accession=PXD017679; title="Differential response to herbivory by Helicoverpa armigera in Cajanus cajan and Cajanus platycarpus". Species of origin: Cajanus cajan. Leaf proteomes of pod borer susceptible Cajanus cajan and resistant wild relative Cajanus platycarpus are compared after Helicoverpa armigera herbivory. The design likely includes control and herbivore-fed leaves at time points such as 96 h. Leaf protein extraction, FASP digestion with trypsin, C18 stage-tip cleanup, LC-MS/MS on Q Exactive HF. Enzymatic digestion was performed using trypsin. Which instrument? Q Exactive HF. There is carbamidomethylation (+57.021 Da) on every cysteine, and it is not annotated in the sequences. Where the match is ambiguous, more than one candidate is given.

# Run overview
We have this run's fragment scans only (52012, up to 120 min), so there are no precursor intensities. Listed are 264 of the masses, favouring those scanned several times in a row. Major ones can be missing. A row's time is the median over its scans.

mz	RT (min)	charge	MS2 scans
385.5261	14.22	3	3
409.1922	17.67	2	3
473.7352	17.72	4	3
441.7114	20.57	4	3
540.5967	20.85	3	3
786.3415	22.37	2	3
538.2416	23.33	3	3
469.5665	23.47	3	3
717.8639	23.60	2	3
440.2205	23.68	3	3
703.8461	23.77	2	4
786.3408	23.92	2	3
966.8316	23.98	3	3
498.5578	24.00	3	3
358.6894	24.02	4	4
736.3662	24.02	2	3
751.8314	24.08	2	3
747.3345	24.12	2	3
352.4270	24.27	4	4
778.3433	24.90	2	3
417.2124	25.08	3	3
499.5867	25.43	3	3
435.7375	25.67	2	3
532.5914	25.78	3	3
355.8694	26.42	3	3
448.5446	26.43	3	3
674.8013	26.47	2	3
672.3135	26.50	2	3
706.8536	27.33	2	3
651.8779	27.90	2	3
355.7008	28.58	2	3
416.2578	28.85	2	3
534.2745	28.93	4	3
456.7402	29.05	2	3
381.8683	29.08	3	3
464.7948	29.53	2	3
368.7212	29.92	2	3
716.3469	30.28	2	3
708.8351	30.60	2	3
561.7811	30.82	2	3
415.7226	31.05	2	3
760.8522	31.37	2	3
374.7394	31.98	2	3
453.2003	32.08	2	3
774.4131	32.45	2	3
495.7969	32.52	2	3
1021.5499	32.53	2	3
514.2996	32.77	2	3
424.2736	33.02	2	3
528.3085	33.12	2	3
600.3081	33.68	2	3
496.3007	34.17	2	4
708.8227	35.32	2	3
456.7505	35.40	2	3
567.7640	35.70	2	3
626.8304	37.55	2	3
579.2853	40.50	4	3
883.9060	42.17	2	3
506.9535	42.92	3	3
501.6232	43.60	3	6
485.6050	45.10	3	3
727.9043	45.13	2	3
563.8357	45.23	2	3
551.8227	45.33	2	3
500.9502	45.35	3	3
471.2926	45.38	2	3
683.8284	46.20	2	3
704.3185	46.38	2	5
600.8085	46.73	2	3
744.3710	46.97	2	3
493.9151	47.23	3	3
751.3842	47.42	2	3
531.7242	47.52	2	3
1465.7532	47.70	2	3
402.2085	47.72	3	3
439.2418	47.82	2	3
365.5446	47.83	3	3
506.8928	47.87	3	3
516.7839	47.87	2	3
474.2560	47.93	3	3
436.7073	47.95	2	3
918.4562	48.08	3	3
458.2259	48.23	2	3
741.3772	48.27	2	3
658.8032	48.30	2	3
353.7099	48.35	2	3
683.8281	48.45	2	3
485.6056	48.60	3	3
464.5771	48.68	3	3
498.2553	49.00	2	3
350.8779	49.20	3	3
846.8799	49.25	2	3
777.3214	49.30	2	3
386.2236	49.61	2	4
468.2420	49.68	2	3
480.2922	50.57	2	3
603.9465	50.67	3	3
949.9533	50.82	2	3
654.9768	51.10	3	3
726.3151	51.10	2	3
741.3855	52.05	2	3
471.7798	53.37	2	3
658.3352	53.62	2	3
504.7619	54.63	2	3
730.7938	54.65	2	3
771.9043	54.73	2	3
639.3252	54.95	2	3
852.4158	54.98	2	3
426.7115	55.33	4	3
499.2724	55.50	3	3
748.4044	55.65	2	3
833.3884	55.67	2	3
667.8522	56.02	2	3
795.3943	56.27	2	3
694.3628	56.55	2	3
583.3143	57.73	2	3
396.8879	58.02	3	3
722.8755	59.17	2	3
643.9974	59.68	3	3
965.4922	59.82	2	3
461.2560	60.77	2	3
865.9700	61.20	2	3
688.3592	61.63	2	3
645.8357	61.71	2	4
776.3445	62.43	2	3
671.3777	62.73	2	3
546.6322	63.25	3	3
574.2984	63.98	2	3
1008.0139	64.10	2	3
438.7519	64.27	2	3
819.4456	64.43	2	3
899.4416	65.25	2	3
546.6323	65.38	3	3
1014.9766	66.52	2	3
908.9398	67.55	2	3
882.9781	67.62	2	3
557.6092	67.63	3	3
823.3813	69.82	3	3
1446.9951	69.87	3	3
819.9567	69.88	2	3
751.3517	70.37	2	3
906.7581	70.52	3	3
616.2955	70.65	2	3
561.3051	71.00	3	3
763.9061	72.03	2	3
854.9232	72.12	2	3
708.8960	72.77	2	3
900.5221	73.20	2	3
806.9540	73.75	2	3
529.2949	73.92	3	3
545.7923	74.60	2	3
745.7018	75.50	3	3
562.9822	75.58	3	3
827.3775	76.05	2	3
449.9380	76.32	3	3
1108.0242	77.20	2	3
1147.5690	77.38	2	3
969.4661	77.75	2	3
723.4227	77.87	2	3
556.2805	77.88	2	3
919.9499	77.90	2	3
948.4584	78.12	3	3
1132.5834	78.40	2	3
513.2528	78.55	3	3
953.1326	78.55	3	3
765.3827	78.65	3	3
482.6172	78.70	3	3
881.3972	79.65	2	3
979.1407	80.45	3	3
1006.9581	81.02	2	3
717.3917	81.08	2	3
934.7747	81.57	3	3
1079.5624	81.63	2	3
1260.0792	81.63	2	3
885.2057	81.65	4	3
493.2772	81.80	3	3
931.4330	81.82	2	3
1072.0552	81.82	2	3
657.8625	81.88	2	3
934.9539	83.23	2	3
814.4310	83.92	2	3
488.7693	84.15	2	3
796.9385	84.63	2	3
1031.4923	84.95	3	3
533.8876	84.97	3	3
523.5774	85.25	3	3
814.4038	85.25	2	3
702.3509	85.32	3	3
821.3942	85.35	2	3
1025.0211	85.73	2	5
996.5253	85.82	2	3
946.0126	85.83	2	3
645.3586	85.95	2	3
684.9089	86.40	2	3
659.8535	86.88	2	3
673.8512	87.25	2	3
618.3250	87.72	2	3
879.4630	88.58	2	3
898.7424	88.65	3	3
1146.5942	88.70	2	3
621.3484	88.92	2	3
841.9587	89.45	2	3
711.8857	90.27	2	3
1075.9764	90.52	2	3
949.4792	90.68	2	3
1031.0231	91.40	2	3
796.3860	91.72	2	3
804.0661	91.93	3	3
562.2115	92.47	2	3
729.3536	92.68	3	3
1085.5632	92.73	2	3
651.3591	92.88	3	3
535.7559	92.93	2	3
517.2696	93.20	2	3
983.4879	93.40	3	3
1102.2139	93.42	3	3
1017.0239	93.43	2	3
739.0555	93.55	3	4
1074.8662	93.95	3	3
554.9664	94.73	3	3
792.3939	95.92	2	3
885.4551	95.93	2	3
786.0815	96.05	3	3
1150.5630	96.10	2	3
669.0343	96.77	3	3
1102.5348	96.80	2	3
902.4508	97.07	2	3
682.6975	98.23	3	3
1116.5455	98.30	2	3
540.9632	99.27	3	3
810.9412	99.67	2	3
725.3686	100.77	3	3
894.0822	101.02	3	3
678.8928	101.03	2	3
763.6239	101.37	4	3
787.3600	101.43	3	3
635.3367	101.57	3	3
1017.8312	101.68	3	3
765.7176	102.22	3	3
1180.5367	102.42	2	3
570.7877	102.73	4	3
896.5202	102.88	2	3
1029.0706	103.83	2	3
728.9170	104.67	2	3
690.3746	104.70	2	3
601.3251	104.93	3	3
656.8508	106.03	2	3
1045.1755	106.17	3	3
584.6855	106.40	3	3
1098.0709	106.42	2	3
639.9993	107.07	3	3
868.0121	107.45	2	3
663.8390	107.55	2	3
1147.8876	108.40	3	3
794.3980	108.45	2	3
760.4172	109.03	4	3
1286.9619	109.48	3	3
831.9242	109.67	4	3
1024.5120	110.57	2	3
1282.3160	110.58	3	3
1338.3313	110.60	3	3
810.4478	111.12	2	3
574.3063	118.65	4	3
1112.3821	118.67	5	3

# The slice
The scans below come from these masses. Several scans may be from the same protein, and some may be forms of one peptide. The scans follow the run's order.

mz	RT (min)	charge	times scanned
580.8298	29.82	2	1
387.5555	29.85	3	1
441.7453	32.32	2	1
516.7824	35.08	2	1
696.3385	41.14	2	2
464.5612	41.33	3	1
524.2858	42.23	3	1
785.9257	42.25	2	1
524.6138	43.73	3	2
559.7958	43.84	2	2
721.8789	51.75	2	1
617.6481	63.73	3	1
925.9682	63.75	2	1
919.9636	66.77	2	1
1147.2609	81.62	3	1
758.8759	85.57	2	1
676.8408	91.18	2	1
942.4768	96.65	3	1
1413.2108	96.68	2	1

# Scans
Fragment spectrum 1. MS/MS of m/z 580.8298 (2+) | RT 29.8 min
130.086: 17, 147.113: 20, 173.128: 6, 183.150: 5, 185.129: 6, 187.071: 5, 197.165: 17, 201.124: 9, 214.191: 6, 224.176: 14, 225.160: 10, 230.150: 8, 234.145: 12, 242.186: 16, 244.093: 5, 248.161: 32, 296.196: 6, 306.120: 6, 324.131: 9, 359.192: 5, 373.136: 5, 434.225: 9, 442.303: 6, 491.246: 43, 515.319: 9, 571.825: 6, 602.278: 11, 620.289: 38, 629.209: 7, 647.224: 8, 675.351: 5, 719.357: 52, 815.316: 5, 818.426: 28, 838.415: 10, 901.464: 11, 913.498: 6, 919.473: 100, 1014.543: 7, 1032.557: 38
What each peak is: 147.113 is y1; 248.161 is y2; 434.225 is y4; 491.246 is y5; 620.289 is y6; 719.357 is y7; 818.426 is y8; 919.473 is y9; 1032.557 is y10; 242.186 is b2; 442.303 is b4; 913.498 is b9; 1014.543 is b10; 130.086 is y1-NH3; 230.150 is y2-H2O; 359.192 is y3-H2O; 602.278 is y6-H2O; 901.464 is y9-H2O; 224.176 is b2-H2O; 225.160 is b2-NH3; 214.191 is a2; 571.825 is parent-H2O²⁺; 173.128 is int TV-CO; 201.124 is int TV; 244.093 is int EGG; 373.136 is int EGGE
First choice: KLTVVEGGETK
Certainty: 0.99
Close rivals: nothing close
Protein: Bet v I/Major latex protein domain-containing protein (KK1_049566, A0A151UE47)
Apparently also in the isolation window: EGHYCPALSK [z=2] - 187.071 is b2; 234.145 is y2; 324.131 is b3; 515.319 is y5; 647.224 is b5; 675.351 is y6; 815.316 is b7; 838.415 is y7

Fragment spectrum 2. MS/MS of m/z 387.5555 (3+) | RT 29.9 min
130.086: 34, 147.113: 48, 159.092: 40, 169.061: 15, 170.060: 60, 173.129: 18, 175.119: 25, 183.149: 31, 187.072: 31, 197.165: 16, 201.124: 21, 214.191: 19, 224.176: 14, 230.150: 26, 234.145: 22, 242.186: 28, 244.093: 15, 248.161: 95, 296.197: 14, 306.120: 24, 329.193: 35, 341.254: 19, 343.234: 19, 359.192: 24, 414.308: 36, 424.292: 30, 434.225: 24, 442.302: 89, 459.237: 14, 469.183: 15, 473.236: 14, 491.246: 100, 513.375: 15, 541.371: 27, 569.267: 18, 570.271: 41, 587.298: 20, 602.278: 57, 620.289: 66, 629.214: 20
Same neutral mass as scan 1, in a different charge state and at about the same time. The peaks in common include that scan's b2, b4, y1, y2, y4, y5 and y6.
What each peak is: 147.113 is y1; 248.161 is y2; 434.225 is y4; 491.246 is y5; 620.289 is y6; 242.186 is b2; 343.234 is b3; 442.302 is b4; 541.371 is b5; 130.086 is y1-NH3; 230.150 is y2-H2O; 359.192 is y3-H2O; 473.236 is y5-H2O; 602.278 is y6-H2O; 224.176 is b2-H2O; 424.292 is b4-H2O; 214.191 is a2; 414.308 is a4; 513.375 is a5; 169.061 is int EG-H2O; 173.129 is int TV-CO; 187.072 is int EG; 201.124 is int TV; 244.093 is int EGG
First choice: KLTVVEGGETK
Certainty: 0.99
Close rivals: nothing close
Protein: Bet v I/Major latex protein domain-containing protein (KK1_049566, A0A151UE47)

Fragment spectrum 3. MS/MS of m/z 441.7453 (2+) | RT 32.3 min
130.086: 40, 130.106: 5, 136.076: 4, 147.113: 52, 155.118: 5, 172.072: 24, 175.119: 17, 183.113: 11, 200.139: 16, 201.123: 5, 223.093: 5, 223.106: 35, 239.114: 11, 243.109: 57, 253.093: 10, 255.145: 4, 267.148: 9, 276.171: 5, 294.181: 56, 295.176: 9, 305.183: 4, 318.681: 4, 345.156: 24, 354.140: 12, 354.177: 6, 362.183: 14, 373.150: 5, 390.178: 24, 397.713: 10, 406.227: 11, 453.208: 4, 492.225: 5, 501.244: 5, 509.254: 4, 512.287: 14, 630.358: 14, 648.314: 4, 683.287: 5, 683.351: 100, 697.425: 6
What each peak is: 147.113 is y1; 294.181 is y2; 512.287 is y4; 683.351 is y6; 406.227 is y7²⁺; 200.139 is b2; 130.086 is y1-NH3; 276.171 is y2-H2O; 397.713 is y7-NH3²⁺; 183.113 is b2-NH3; 354.177 is b4-NH3; 172.072 is int GN; 243.109 is int GNA; 390.178 is int GNAF
First choice: AKGNAFFK
Certainty: 0.99
Close rivals: nothing close
Protein: Bet v I/Major latex protein domain-containing protein (KK1_049566, A0A151UE47)

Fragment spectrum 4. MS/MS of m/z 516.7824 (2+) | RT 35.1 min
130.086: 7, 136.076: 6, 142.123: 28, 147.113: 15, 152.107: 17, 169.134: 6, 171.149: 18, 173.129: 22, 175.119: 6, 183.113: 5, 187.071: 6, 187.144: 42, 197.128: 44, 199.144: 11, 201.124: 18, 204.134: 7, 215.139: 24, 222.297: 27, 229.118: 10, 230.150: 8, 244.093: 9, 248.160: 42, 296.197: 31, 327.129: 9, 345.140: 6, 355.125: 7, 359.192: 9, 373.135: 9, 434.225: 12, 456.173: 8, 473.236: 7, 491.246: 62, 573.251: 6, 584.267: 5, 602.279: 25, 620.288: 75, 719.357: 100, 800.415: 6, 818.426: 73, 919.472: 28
Against scan 2, this peptide measures about 128.09 Da lighter. The peaks in common include that scan's y1, y2, y4, y5 and y6. Moved by the same mass: that scan's b3 to 215.139 (b2 here).
What each peak is: 147.113 is y1; 248.160 is y2; 434.225 is y4; 491.246 is y5; 620.288 is y6; 719.357 is y7; 818.426 is y8; 919.472 is y9; 215.139 is b2; 130.086 is y1-NH3; 230.150 is y2-H2O; 359.192 is y3-H2O; 473.236 is y5-H2O; 602.279 is y6-H2O; 800.415 is y8-H2O; 197.128 is b2-H2O; 296.197 is b3-H2O; 187.144 is a2; 171.149 is int VV-CO; 173.129 is int TV-CO; 183.113 is int TV-H2O; 187.071 is int EG; 199.144 is int VV; 201.124 is int TV; 229.118 is int VE; 244.093 is int EGG; 345.140 is int GGET; 373.135 is int EGGE
First choice: LTVVEGGETK
Certainty: 0.99
Close rivals: nothing close
Protein: Bet v I/Major latex protein domain-containing protein (KK1_049566, A0A151UE47)

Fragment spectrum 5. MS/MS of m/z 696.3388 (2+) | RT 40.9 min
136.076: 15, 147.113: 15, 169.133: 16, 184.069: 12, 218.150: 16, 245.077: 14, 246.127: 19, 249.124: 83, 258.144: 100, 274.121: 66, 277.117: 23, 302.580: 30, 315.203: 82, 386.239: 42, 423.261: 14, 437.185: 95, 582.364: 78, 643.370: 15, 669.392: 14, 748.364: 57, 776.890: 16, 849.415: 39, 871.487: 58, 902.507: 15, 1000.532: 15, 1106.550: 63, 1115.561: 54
What each peak is: 147.113 is y1; 218.150 is y2; 315.203 is y3; 386.239 is y4; 582.364 is y6; 669.392 is y7; 871.487 is y9; 1000.532 is y10; 1115.561 is y11; 277.117 is b2; 249.124 is a2; 245.077 is int ED
First choice: FEDETTSPVAPAK
Certainty: 0.99
Close rivals: nothing close
Protein: Bet v I/Major latex protein domain-containing protein (KK1_049566, A0A151UE47)

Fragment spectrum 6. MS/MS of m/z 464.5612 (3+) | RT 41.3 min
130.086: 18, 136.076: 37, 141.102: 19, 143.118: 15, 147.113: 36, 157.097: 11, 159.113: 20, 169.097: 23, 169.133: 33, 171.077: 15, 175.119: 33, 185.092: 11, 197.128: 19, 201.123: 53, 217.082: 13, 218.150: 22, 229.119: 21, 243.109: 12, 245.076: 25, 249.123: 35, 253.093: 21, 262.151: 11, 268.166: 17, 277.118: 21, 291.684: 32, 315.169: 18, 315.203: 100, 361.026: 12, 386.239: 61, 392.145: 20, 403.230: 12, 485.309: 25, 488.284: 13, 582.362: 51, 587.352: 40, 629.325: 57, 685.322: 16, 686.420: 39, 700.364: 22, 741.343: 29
Same neutral mass as scan 5, in a different charge state and at about the same time. Recurring here: that scan's b2, y1, y2, y3, y4 and y6.
What each peak is: 147.113 is y1; 218.150 is y2; 315.203 is y3; 386.239 is y4; 485.309 is y5; 582.362 is y6; 291.684 is y6²⁺; 277.118 is b2; 392.145 is b3; 130.086 is y1-NH3; 201.123 is y2-NH3; 249.123 is a2; 141.102 is int AP-CO; 157.097 is int SP-CO; 169.097 is int AP; 169.133 is int PV-CO; 185.092 is int SP; 197.128 is int PV; 217.082 is int ED-CO; 245.076 is int ED; 268.166 is int PVA
First choice: FEDETTSPVAPAK
Certainty: 0.99
Close rivals: nothing close
Protein: Bet v I/Major latex protein domain-containing protein (KK1_049566, A0A151UE47)

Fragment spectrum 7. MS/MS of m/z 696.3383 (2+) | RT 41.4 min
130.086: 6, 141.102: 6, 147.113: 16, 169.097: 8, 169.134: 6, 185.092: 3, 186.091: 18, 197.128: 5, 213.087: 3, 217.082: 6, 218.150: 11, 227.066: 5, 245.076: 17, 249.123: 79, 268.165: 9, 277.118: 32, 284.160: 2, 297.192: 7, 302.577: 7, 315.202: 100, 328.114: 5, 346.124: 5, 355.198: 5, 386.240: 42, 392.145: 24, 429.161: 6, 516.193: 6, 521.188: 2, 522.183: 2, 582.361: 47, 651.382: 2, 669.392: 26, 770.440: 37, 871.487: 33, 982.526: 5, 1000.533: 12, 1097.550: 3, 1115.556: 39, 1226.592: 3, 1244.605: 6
The same neutral mass as scan 6, at another charge and at about the same time. Recurring here: that scan's b2, b3, y1, y2, y3, y4 and y6.
What each peak is: 147.113 is y1; 218.150 is y2; 315.202 is y3; 386.240 is y4; 582.361 is y6; 669.392 is y7; 770.440 is y8; 871.487 is y9; 1000.533 is y10; 1115.556 is y11; 1244.605 is y12; 277.118 is b2; 392.145 is b3; 521.188 is b4; 130.086 is y1-NH3; 297.192 is y3-H2O; 651.382 is y7-H2O; 982.526 is y10-H2O; 1097.550 is y11-H2O; 1226.592 is y12-H2O; 249.123 is a2; 141.102 is int AP-CO; 169.097 is int AP; 169.134 is int PV-CO; 185.092 is int SP; 197.128 is int PV; 217.082 is int ED-CO; 227.066 is int ED-H2O; 245.076 is int ED; 268.165 is int PVA; 284.160 is int SPV; 328.114 is int DET-H2O; 346.124 is int DET; 355.198 is int SPVA
First choice: FEDETTSPVAPAK
Certainty: 0.99
Close rivals: nothing close
Protein: Bet v I/Major latex protein domain-containing protein (KK1_049566, A0A151UE47)

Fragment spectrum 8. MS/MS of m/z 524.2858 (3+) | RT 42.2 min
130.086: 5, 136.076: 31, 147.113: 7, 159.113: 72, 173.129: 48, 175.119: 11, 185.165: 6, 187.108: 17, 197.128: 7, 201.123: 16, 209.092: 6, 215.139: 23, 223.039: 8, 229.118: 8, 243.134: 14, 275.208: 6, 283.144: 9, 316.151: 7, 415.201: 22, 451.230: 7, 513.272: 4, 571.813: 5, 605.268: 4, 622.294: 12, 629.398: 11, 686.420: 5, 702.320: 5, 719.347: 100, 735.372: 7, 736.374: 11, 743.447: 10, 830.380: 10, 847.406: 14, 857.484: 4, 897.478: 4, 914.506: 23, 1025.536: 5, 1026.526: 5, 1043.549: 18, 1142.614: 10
What each peak is: 147.113 is y1; 275.208 is y2; 629.398 is y6; 686.420 is y7; 743.447 is y8; 857.484 is y9; 914.506 is y10; 1043.549 is y11; 1142.614 is y12; 571.813 is y12²⁺; 187.108 is b2; 316.151 is b3; 130.086 is y1-NH3; 897.478 is y10-NH3; 1025.536 is y11-H2O; 1026.526 is y11-NH3; 513.272 is y11-H2O²⁺; 159.113 is a2
First choice: SVEIVEGNGGPGSIKK
Certainty: 0.99
Close rivals: nothing close
Protein: Bet v I/Major latex protein domain-containing protein (KK1_049566, A0A151UE47)

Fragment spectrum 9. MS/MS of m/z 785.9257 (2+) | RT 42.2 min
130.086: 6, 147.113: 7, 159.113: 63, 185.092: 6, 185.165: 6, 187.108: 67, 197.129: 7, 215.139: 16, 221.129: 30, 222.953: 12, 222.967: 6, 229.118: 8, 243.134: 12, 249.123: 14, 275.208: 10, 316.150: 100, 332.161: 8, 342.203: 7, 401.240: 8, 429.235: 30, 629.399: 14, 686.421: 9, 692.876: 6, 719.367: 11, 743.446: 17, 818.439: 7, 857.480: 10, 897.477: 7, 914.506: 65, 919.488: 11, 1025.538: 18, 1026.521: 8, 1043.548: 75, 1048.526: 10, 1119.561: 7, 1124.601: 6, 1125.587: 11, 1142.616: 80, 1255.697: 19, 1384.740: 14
Same neutral mass as scan 8, at another charge and at about the same time. The peaks in common include that scan's y2, y6, y7, y8, y9, y10, y11 and y12.
What each peak is: 147.113 is y1; 275.208 is y2; 629.399 is y6; 686.421 is y7; 743.446 is y8; 857.480 is y9; 914.506 is y10; 1043.548 is y11; 1142.616 is y12; 1255.697 is y13; 1384.740 is y14; 692.876 is y14²⁺; 187.108 is b2; 316.150 is b3; 429.235 is b4; 130.086 is y1-NH3; 897.477 is y10-NH3; 1025.538 is y11-H2O; 1026.521 is y11-NH3; 1124.601 is y12-H2O; 1125.587 is y12-NH3; 159.113 is a2; 401.240 is a4; 215.139 is int EI-CO; 229.118 is int VE; 243.134 is int EI; 342.203 is int VEI
First choice: SVEIVEGNGGPGSIKK
Certainty: 0.99
Close rivals: nothing close
Protein: Bet v I/Major latex protein domain-containing protein (KK1_049566, A0A151UE47)

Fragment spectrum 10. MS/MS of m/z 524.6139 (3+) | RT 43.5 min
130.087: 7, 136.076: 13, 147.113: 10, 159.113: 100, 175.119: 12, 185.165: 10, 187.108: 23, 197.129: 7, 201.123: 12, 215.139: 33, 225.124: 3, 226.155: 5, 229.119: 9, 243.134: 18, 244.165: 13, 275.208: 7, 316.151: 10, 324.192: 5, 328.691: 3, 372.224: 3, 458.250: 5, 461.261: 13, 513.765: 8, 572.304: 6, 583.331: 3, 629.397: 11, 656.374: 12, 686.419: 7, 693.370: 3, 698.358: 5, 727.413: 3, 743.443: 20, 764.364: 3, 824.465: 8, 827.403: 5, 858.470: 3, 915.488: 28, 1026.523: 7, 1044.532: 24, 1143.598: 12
Compared with scan 9, the neutral mass is about 0.98 Da heavier. The peaks in common include scan 9's b2, b3, y1, y2, y6, y7 and y8. Moved by the same mass, divided by the ion's charge: scan 9's y9 to 858.470, y10 to 915.488, y11 to 1044.532, y12 to 1143.598, y14²⁺ to 693.370.
What each peak is: 147.113 is y1; 275.208 is y2; 629.397 is y6; 686.419 is y7; 743.443 is y8; 372.224 is y8²⁺; 858.470 is y9; 915.488 is y10; 458.250 is y10²⁺; 1044.532 is y11; 1143.598 is y12; 572.304 is y12²⁺; 693.370 is y14²⁺; 187.108 is b2; 316.151 is b3; 130.087 is y1-NH3; 1026.523 is y11-H2O; 513.765 is y11-H2O²⁺; 159.113 is a2; 201.123 is int SI; 215.139 is int EI-CO; 225.124 is int EI-H2O; 229.119 is int VE; 243.134 is int EI
First choice: SVEIVEGN[Deamidated]GGPGSIKK
Certainty: 0.99
Close rivals: nothing close
Protein: Bet v I/Major latex protein domain-containing protein (KK1_049566, A0A151UE47)

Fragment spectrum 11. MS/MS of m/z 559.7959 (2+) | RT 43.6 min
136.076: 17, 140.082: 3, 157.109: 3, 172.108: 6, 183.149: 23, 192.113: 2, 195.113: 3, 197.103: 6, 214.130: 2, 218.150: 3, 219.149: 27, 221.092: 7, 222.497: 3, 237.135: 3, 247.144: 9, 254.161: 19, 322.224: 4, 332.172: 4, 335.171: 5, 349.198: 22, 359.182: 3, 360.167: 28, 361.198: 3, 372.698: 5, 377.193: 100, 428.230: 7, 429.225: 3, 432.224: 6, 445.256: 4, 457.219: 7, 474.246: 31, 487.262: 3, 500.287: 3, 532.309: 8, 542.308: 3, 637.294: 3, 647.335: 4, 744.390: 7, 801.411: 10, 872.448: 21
What each peak is: 218.150 is y2; 532.309 is y6; 647.335 is y7; 744.390 is y8; 372.698 is y8²⁺; 801.411 is y9; 872.448 is y10; 247.144 is b2; 219.149 is a2
First choice: FVAGPDGGSIAK
Certainty: 0.99
Close rivals: nothing close
Protein: Bet v I/Major latex protein domain-containing protein (KK1_049566, A0A151UE47)

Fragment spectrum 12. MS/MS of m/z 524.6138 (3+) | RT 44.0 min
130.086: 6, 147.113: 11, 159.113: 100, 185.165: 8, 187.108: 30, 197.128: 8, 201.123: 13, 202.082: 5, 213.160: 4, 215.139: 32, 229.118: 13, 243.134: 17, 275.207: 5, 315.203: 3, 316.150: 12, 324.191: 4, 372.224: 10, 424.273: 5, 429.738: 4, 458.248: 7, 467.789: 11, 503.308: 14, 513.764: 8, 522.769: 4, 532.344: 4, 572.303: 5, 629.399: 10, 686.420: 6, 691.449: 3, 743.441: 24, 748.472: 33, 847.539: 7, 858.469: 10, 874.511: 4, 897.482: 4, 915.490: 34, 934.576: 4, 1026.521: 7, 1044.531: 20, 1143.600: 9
The same precursor as scan 10. Shared peaks include scan 10's y8, y8²⁺, y9, y10, y10²⁺, y11, y12 and y12²⁺.
What each peak is: 147.113 is y1; 275.207 is y2; 532.344 is y5; 629.399 is y6; 315.203 is y6²⁺; 686.420 is y7; 743.441 is y8; 372.224 is y8²⁺; 858.469 is y9; 429.738 is y9²⁺; 915.490 is y10; 458.248 is y10²⁺; 1044.531 is y11; 522.769 is y11²⁺; 1143.600 is y12; 572.303 is y12²⁺; 187.108 is b2; 316.150 is b3; 130.086 is y1-NH3; 897.482 is y10-H2O; 1026.521 is y11-H2O; 513.764 is y11-H2O²⁺; 159.113 is a2; 185.165 is int IV-CO; 201.123 is int SI; 213.160 is int IV; 215.139 is int EI-CO; 229.118 is int VE; 243.134 is int EI
First choice: SVEIVEGN[Deamidated]GGPGSIKK
Certainty: 0.99
Close rivals: nothing close
Protein: Bet v I/Major latex protein domain-containing protein (KK1_049566, A0A151UE47)

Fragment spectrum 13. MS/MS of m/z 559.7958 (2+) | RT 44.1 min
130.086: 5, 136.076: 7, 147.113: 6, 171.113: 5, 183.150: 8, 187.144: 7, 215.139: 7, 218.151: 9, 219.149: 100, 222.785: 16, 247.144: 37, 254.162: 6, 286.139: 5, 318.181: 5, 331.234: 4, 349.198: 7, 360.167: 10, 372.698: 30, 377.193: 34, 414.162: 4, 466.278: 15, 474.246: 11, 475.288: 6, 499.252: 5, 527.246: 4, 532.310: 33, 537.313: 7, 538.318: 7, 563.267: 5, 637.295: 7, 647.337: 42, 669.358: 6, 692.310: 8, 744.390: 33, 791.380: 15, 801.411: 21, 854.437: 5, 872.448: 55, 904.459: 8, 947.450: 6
The same precursor as scan 11. The peaks in common include scan 11's b2, y2, y6, y7, y8, y8²⁺, y9 and y10.
What each peak is: 147.113 is y1; 218.151 is y2; 331.234 is y3; 475.288 is y5; 532.310 is y6; 647.337 is y7; 744.390 is y8; 372.698 is y8²⁺; 801.411 is y9; 872.448 is y10; 247.144 is b2; 318.181 is b3; 130.086 is y1-NH3; 854.437 is y10-H2O; 219.149 is a2; 171.113 is int VA; 414.162 is int PDGGS; 527.246 is int PDGGSI
First choice: FVAGPDGGSIAK
Certainty: 0.99
Close rivals: nothing close
Protein: Bet v I/Major latex protein domain-containing protein (KK1_049566, A0A151UE47)

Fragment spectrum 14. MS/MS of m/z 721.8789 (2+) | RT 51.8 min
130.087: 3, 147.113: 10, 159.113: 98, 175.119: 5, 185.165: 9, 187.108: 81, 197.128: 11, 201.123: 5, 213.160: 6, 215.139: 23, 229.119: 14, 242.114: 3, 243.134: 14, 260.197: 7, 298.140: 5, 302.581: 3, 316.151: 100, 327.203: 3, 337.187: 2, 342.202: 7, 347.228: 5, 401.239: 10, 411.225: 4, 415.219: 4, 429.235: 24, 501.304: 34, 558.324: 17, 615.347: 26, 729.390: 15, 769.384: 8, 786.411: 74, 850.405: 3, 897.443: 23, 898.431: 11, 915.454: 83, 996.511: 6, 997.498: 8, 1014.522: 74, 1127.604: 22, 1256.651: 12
Compared with scan 8, the neutral mass is about 128.09 Da lighter. Recurring here: that scan's b2, b3 and y1. Moved by the same mass: that scan's y6 to 501.304 (y5 here), y7 to 558.324 (y6 here), y8 to 615.347 (y7 here), y9 to 729.390 (y8 here), y10 to 786.411 (y9 here).
What each peak is: 147.113 is y1; 260.197 is y2; 347.228 is y3; 501.304 is y5; 558.324 is y6; 615.347 is y7; 729.390 is y8; 786.411 is y9; 915.454 is y10; 1014.522 is y11; 1127.604 is y12; 1256.651 is y13; 187.108 is b2; 316.151 is b3; 429.235 is b4; 130.087 is y1-NH3; 769.384 is y9-NH3; 897.443 is y10-H2O; 898.431 is y10-NH3; 996.511 is y11-H2O; 997.498 is y11-NH3; 298.140 is b3-H2O; 411.225 is b4-H2O; 159.113 is a2; 401.239 is a4; 185.165 is int IV-CO; 201.123 is int SI; 213.160 is int IV; 215.139 is int EI-CO; 229.119 is int VE; 242.114 is int PGS; 243.134 is int EI; 342.202 is int VEI
First choice: SVEIVEGNGGPGSIK
Certainty: 0.99
Close rivals: nothing close
Protein: Bet v I/Major latex protein domain-containing protein (KK1_049566, A0A151UE47)

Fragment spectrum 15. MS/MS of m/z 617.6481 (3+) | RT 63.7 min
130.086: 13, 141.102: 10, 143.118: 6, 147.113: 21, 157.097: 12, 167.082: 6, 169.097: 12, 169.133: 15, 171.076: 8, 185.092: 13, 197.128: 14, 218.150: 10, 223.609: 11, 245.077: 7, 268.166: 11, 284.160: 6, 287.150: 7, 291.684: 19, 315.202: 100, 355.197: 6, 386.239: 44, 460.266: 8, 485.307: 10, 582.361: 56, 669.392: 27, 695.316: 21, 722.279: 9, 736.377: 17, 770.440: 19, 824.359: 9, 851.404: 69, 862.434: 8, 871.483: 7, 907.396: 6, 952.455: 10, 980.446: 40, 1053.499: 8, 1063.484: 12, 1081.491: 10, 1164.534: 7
Relative to scan 5, this peptide measures about 459.26 Da heavier. The peaks in common include scan 5's y1, y2, y3, y4, y6, y7 and y9. Shifted by that mass: that scan's b2 to 736.377 (b6 here).
What each peak is: 147.113 is y1; 218.150 is y2; 315.202 is y3; 386.239 is y4; 485.307 is y5; 582.361 is y6; 291.684 is y6²⁺; 669.392 is y7; 770.440 is y8; 871.483 is y9; 157.097 is b2; 460.266 is b4; 736.377 is b6; 851.404 is b7; 980.446 is b8; 1081.491 is b9; 130.086 is y1-NH3; 1063.484 is b9-H2O; 1164.534 is b10-H2O; 952.455 is a8; 1053.499 is a9; 141.102 is int AP-CO; 167.082 is int SP-H2O; 169.097 is int AP; 169.133 is int PV-CO; 185.092 is int SP; 197.128 is int PV; 245.077 is int ED; 268.166 is int PVA; 284.160 is int SPV; 355.197 is int SPVA
First choice: GVFRFEDETTSPVAPAK
Certainty: 0.99
Close rivals: nothing close
Protein: Bet v I/Major latex protein domain-containing protein (KK1_049566, A0A151UE47)

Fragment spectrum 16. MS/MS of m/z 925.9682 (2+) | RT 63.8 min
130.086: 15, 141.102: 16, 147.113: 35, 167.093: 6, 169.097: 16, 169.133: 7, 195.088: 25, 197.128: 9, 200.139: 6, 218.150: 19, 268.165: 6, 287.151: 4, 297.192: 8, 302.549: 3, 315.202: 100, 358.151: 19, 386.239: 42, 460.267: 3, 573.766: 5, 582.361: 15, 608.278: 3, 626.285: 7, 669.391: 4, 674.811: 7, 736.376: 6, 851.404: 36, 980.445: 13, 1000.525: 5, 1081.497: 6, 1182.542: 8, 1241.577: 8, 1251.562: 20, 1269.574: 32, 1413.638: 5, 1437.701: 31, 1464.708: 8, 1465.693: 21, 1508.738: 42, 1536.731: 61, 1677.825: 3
Same neutral mass as scan 15, at another charge and at about the same time. The peaks in common include that scan's b8, b9, y1, y2, y3, y4, y6 and y7.
What each peak is: 147.113 is y1; 218.150 is y2; 315.202 is y3; 386.239 is y4; 582.361 is y6; 669.391 is y7; 1000.525 is y10; 460.267 is b4; 736.376 is b6; 851.404 is b7; 980.445 is b8; 1081.497 is b9; 1182.542 is b10; 1269.574 is b11; 1465.693 is b13; 1536.731 is b14; 130.086 is y1-NH3; 200.139 is y2-H2O; 297.192 is y3-H2O; 1677.825 is y15-NH3; 1251.562 is b11-H2O; 626.285 is b11-H2O²⁺; 674.811 is b12-H2O²⁺; 1241.577 is a11; 1437.701 is a13; 1508.738 is a14; 141.102 is int AP-CO; 169.097 is int AP; 169.133 is int PV-CO; 197.128 is int PV; 268.165 is int PVA
First choice: GVFRFEDETTSPVAPAK
Certainty: 0.99
Close rivals: nothing close
Protein: Bet v I/Major latex protein domain-containing protein (KK1_049566, A0A151UE47)

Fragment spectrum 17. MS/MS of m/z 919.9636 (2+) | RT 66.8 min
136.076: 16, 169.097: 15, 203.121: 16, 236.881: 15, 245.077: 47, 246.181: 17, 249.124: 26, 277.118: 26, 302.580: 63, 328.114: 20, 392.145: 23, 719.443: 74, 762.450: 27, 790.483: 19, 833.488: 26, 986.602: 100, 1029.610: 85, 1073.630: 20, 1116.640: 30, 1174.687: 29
What each peak is: none made
First choice: no confident match

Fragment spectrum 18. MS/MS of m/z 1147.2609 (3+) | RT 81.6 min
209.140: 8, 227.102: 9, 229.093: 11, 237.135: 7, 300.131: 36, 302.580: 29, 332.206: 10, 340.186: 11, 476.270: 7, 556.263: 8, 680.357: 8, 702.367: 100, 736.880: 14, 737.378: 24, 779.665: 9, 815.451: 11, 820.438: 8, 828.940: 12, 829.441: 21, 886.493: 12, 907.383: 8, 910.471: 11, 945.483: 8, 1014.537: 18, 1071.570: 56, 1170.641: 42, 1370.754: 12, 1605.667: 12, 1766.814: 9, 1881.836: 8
What each peak is: none made
First choice: unassigned

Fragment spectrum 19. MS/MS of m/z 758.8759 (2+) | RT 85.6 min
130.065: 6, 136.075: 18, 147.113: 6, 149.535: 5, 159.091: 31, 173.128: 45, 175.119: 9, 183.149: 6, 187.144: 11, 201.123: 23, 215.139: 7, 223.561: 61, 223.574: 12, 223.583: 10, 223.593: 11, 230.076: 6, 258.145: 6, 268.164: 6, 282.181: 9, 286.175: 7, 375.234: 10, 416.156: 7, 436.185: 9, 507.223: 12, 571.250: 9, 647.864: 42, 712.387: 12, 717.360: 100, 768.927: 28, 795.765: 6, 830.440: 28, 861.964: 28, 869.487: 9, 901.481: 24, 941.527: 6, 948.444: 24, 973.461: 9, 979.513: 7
What each peak is: 147.113 is y1; 436.185 is y3; 507.223 is y4; 717.360 is y6; 830.440 is y7; 901.481 is y8; 201.123 is b2; 258.145 is y2-H2O; 173.128 is a2; 230.076 is int ND; 282.181 is int ALP; 416.156 is int NDW; 571.250 is int PLACE; 159.091 is imm(W)
First choice: SINDWALPLACEK
Certainty: 0.98
Close rivals: nothing close
Protein: non-specific serine/threonine protein kinase (KK1_003045, A0A151SPQ4)

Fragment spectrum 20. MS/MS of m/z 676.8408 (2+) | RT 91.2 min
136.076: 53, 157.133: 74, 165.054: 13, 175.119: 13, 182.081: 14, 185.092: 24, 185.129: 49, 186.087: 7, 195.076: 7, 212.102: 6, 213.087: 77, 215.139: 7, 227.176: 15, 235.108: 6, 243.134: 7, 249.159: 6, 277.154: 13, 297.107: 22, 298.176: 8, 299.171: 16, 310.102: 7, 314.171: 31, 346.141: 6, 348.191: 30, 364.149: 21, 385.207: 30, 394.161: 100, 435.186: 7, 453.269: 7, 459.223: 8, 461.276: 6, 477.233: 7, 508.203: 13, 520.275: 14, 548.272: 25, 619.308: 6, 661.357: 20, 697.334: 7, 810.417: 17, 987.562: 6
What each peak is: 182.081 is y1; 297.107 is y2; 394.161 is y3; 508.203 is y4; 185.129 is b2; 314.171 is b3; 385.207 is b4; 548.272 is b5; 661.357 is b6; 157.133 is a2; 520.275 is a5; 185.092 is int PD-CO; 186.087 is int AN; 212.102 is int NP; 213.087 is int PD; 215.139 is int IE-CO; 227.176 is int LL; 235.108 is int AY; 243.134 is int IE; 249.159 is int YL-CO; 277.154 is int YL; 299.171 is int LAN; 346.141 is int EAY-H2O; 348.191 is int AYL; 364.149 is int EAY; 461.276 is int AYLL; 477.233 is int IEAY; 136.076 is imm(Y)
First choice: AIEAYLLANPDY
Certainty: 0.99
Close rivals: nothing close
Protein: Bet v I/Major latex protein domain-containing protein (KK1_049566, A0A151UE47)

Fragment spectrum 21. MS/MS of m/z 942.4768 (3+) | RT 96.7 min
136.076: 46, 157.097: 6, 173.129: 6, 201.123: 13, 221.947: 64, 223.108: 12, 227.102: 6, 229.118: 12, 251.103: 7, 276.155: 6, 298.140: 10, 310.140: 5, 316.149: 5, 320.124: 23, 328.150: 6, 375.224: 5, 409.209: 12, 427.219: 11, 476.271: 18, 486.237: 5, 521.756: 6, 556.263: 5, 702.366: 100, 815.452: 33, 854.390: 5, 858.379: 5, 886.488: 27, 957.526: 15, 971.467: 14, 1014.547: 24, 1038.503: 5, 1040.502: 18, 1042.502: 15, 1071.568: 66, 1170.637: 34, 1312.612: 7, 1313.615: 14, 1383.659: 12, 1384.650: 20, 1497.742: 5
What each peak is: none made
First choice: not identified

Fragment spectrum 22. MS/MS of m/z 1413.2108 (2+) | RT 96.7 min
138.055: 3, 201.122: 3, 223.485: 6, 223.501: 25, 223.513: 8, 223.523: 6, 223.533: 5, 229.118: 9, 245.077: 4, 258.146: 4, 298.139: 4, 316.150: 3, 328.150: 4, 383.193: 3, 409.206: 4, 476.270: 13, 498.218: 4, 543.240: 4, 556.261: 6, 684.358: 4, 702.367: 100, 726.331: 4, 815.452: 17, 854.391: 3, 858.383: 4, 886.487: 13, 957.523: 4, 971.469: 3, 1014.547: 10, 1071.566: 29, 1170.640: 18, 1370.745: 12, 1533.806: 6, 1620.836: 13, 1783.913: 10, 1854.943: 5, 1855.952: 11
What each peak is: none made
First choice: unknown

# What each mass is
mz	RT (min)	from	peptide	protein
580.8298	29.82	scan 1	KLTVVEGGETK	Bet v I/Major latex protein domain-containing protein (A0A151UE47)
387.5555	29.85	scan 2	KLTVVEGGETK	Bet v I/Major latex protein domain-containing protein (A0A151UE47)
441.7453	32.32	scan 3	AKGNAFFK	Bet v I/Major latex protein domain-containing protein (A0A151UE47)
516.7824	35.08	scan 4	LTVVEGGETK	Bet v I/Major latex protein domain-containing protein (A0A151UE47)
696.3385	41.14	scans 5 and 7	FEDETTSPVAPAK	Bet v I/Major latex protein domain-containing protein (A0A151UE47)
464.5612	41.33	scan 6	FEDETTSPVAPAK	Bet v I/Major latex protein domain-containing protein (A0A151UE47)
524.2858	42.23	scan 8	SVEIVEGNGGPGSIKK	Bet v I/Major latex protein domain-containing protein (A0A151UE47)
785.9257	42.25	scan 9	SVEIVEGNGGPGSIKK	Bet v I/Major latex protein domain-containing protein (A0A151UE47)
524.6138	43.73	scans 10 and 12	SVEIVEGN[Deamidated]GGPGSIKK	Bet v I/Major latex protein domain-containing protein (A0A151UE47)
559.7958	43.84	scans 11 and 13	FVAGPDGGSIAK	Bet v I/Major latex protein domain-containing protein (A0A151UE47)
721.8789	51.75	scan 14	SVEIVEGNGGPGSIK	Bet v I/Major latex protein domain-containing protein (A0A151UE47)
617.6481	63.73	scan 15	GVFRFEDETTSPVAPAK	Bet v I/Major latex protein domain-containing protein (A0A151UE47)
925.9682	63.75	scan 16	GVFRFEDETTSPVAPAK	Bet v I/Major latex protein domain-containing protein (A0A151UE47)
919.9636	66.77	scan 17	unlabelled	-
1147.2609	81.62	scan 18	unlabelled	-
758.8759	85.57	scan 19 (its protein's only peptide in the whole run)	SINDWALPLACEK	non-specific serine/threonine protein kinase (A0A151SPQ4) (rests on one peptide)
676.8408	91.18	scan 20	AIEAYLLANPDY	Bet v I/Major latex protein domain-containing protein (A0A151UE47)
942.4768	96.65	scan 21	unlabelled	-
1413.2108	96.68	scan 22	unlabelled	-

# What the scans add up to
- Scans 1, 2, 3, 4, 5, 6, 7, 8, 9, 10, 11, 12, 13, 14, 15, 16 and 20: 9 peptides of Bet v I/Major latex protein domain-containing protein (KK1_049566, A0A151UE47). These scans cover residues 2-18, 40-65, 104-115 and 138-157 of its 157 residues.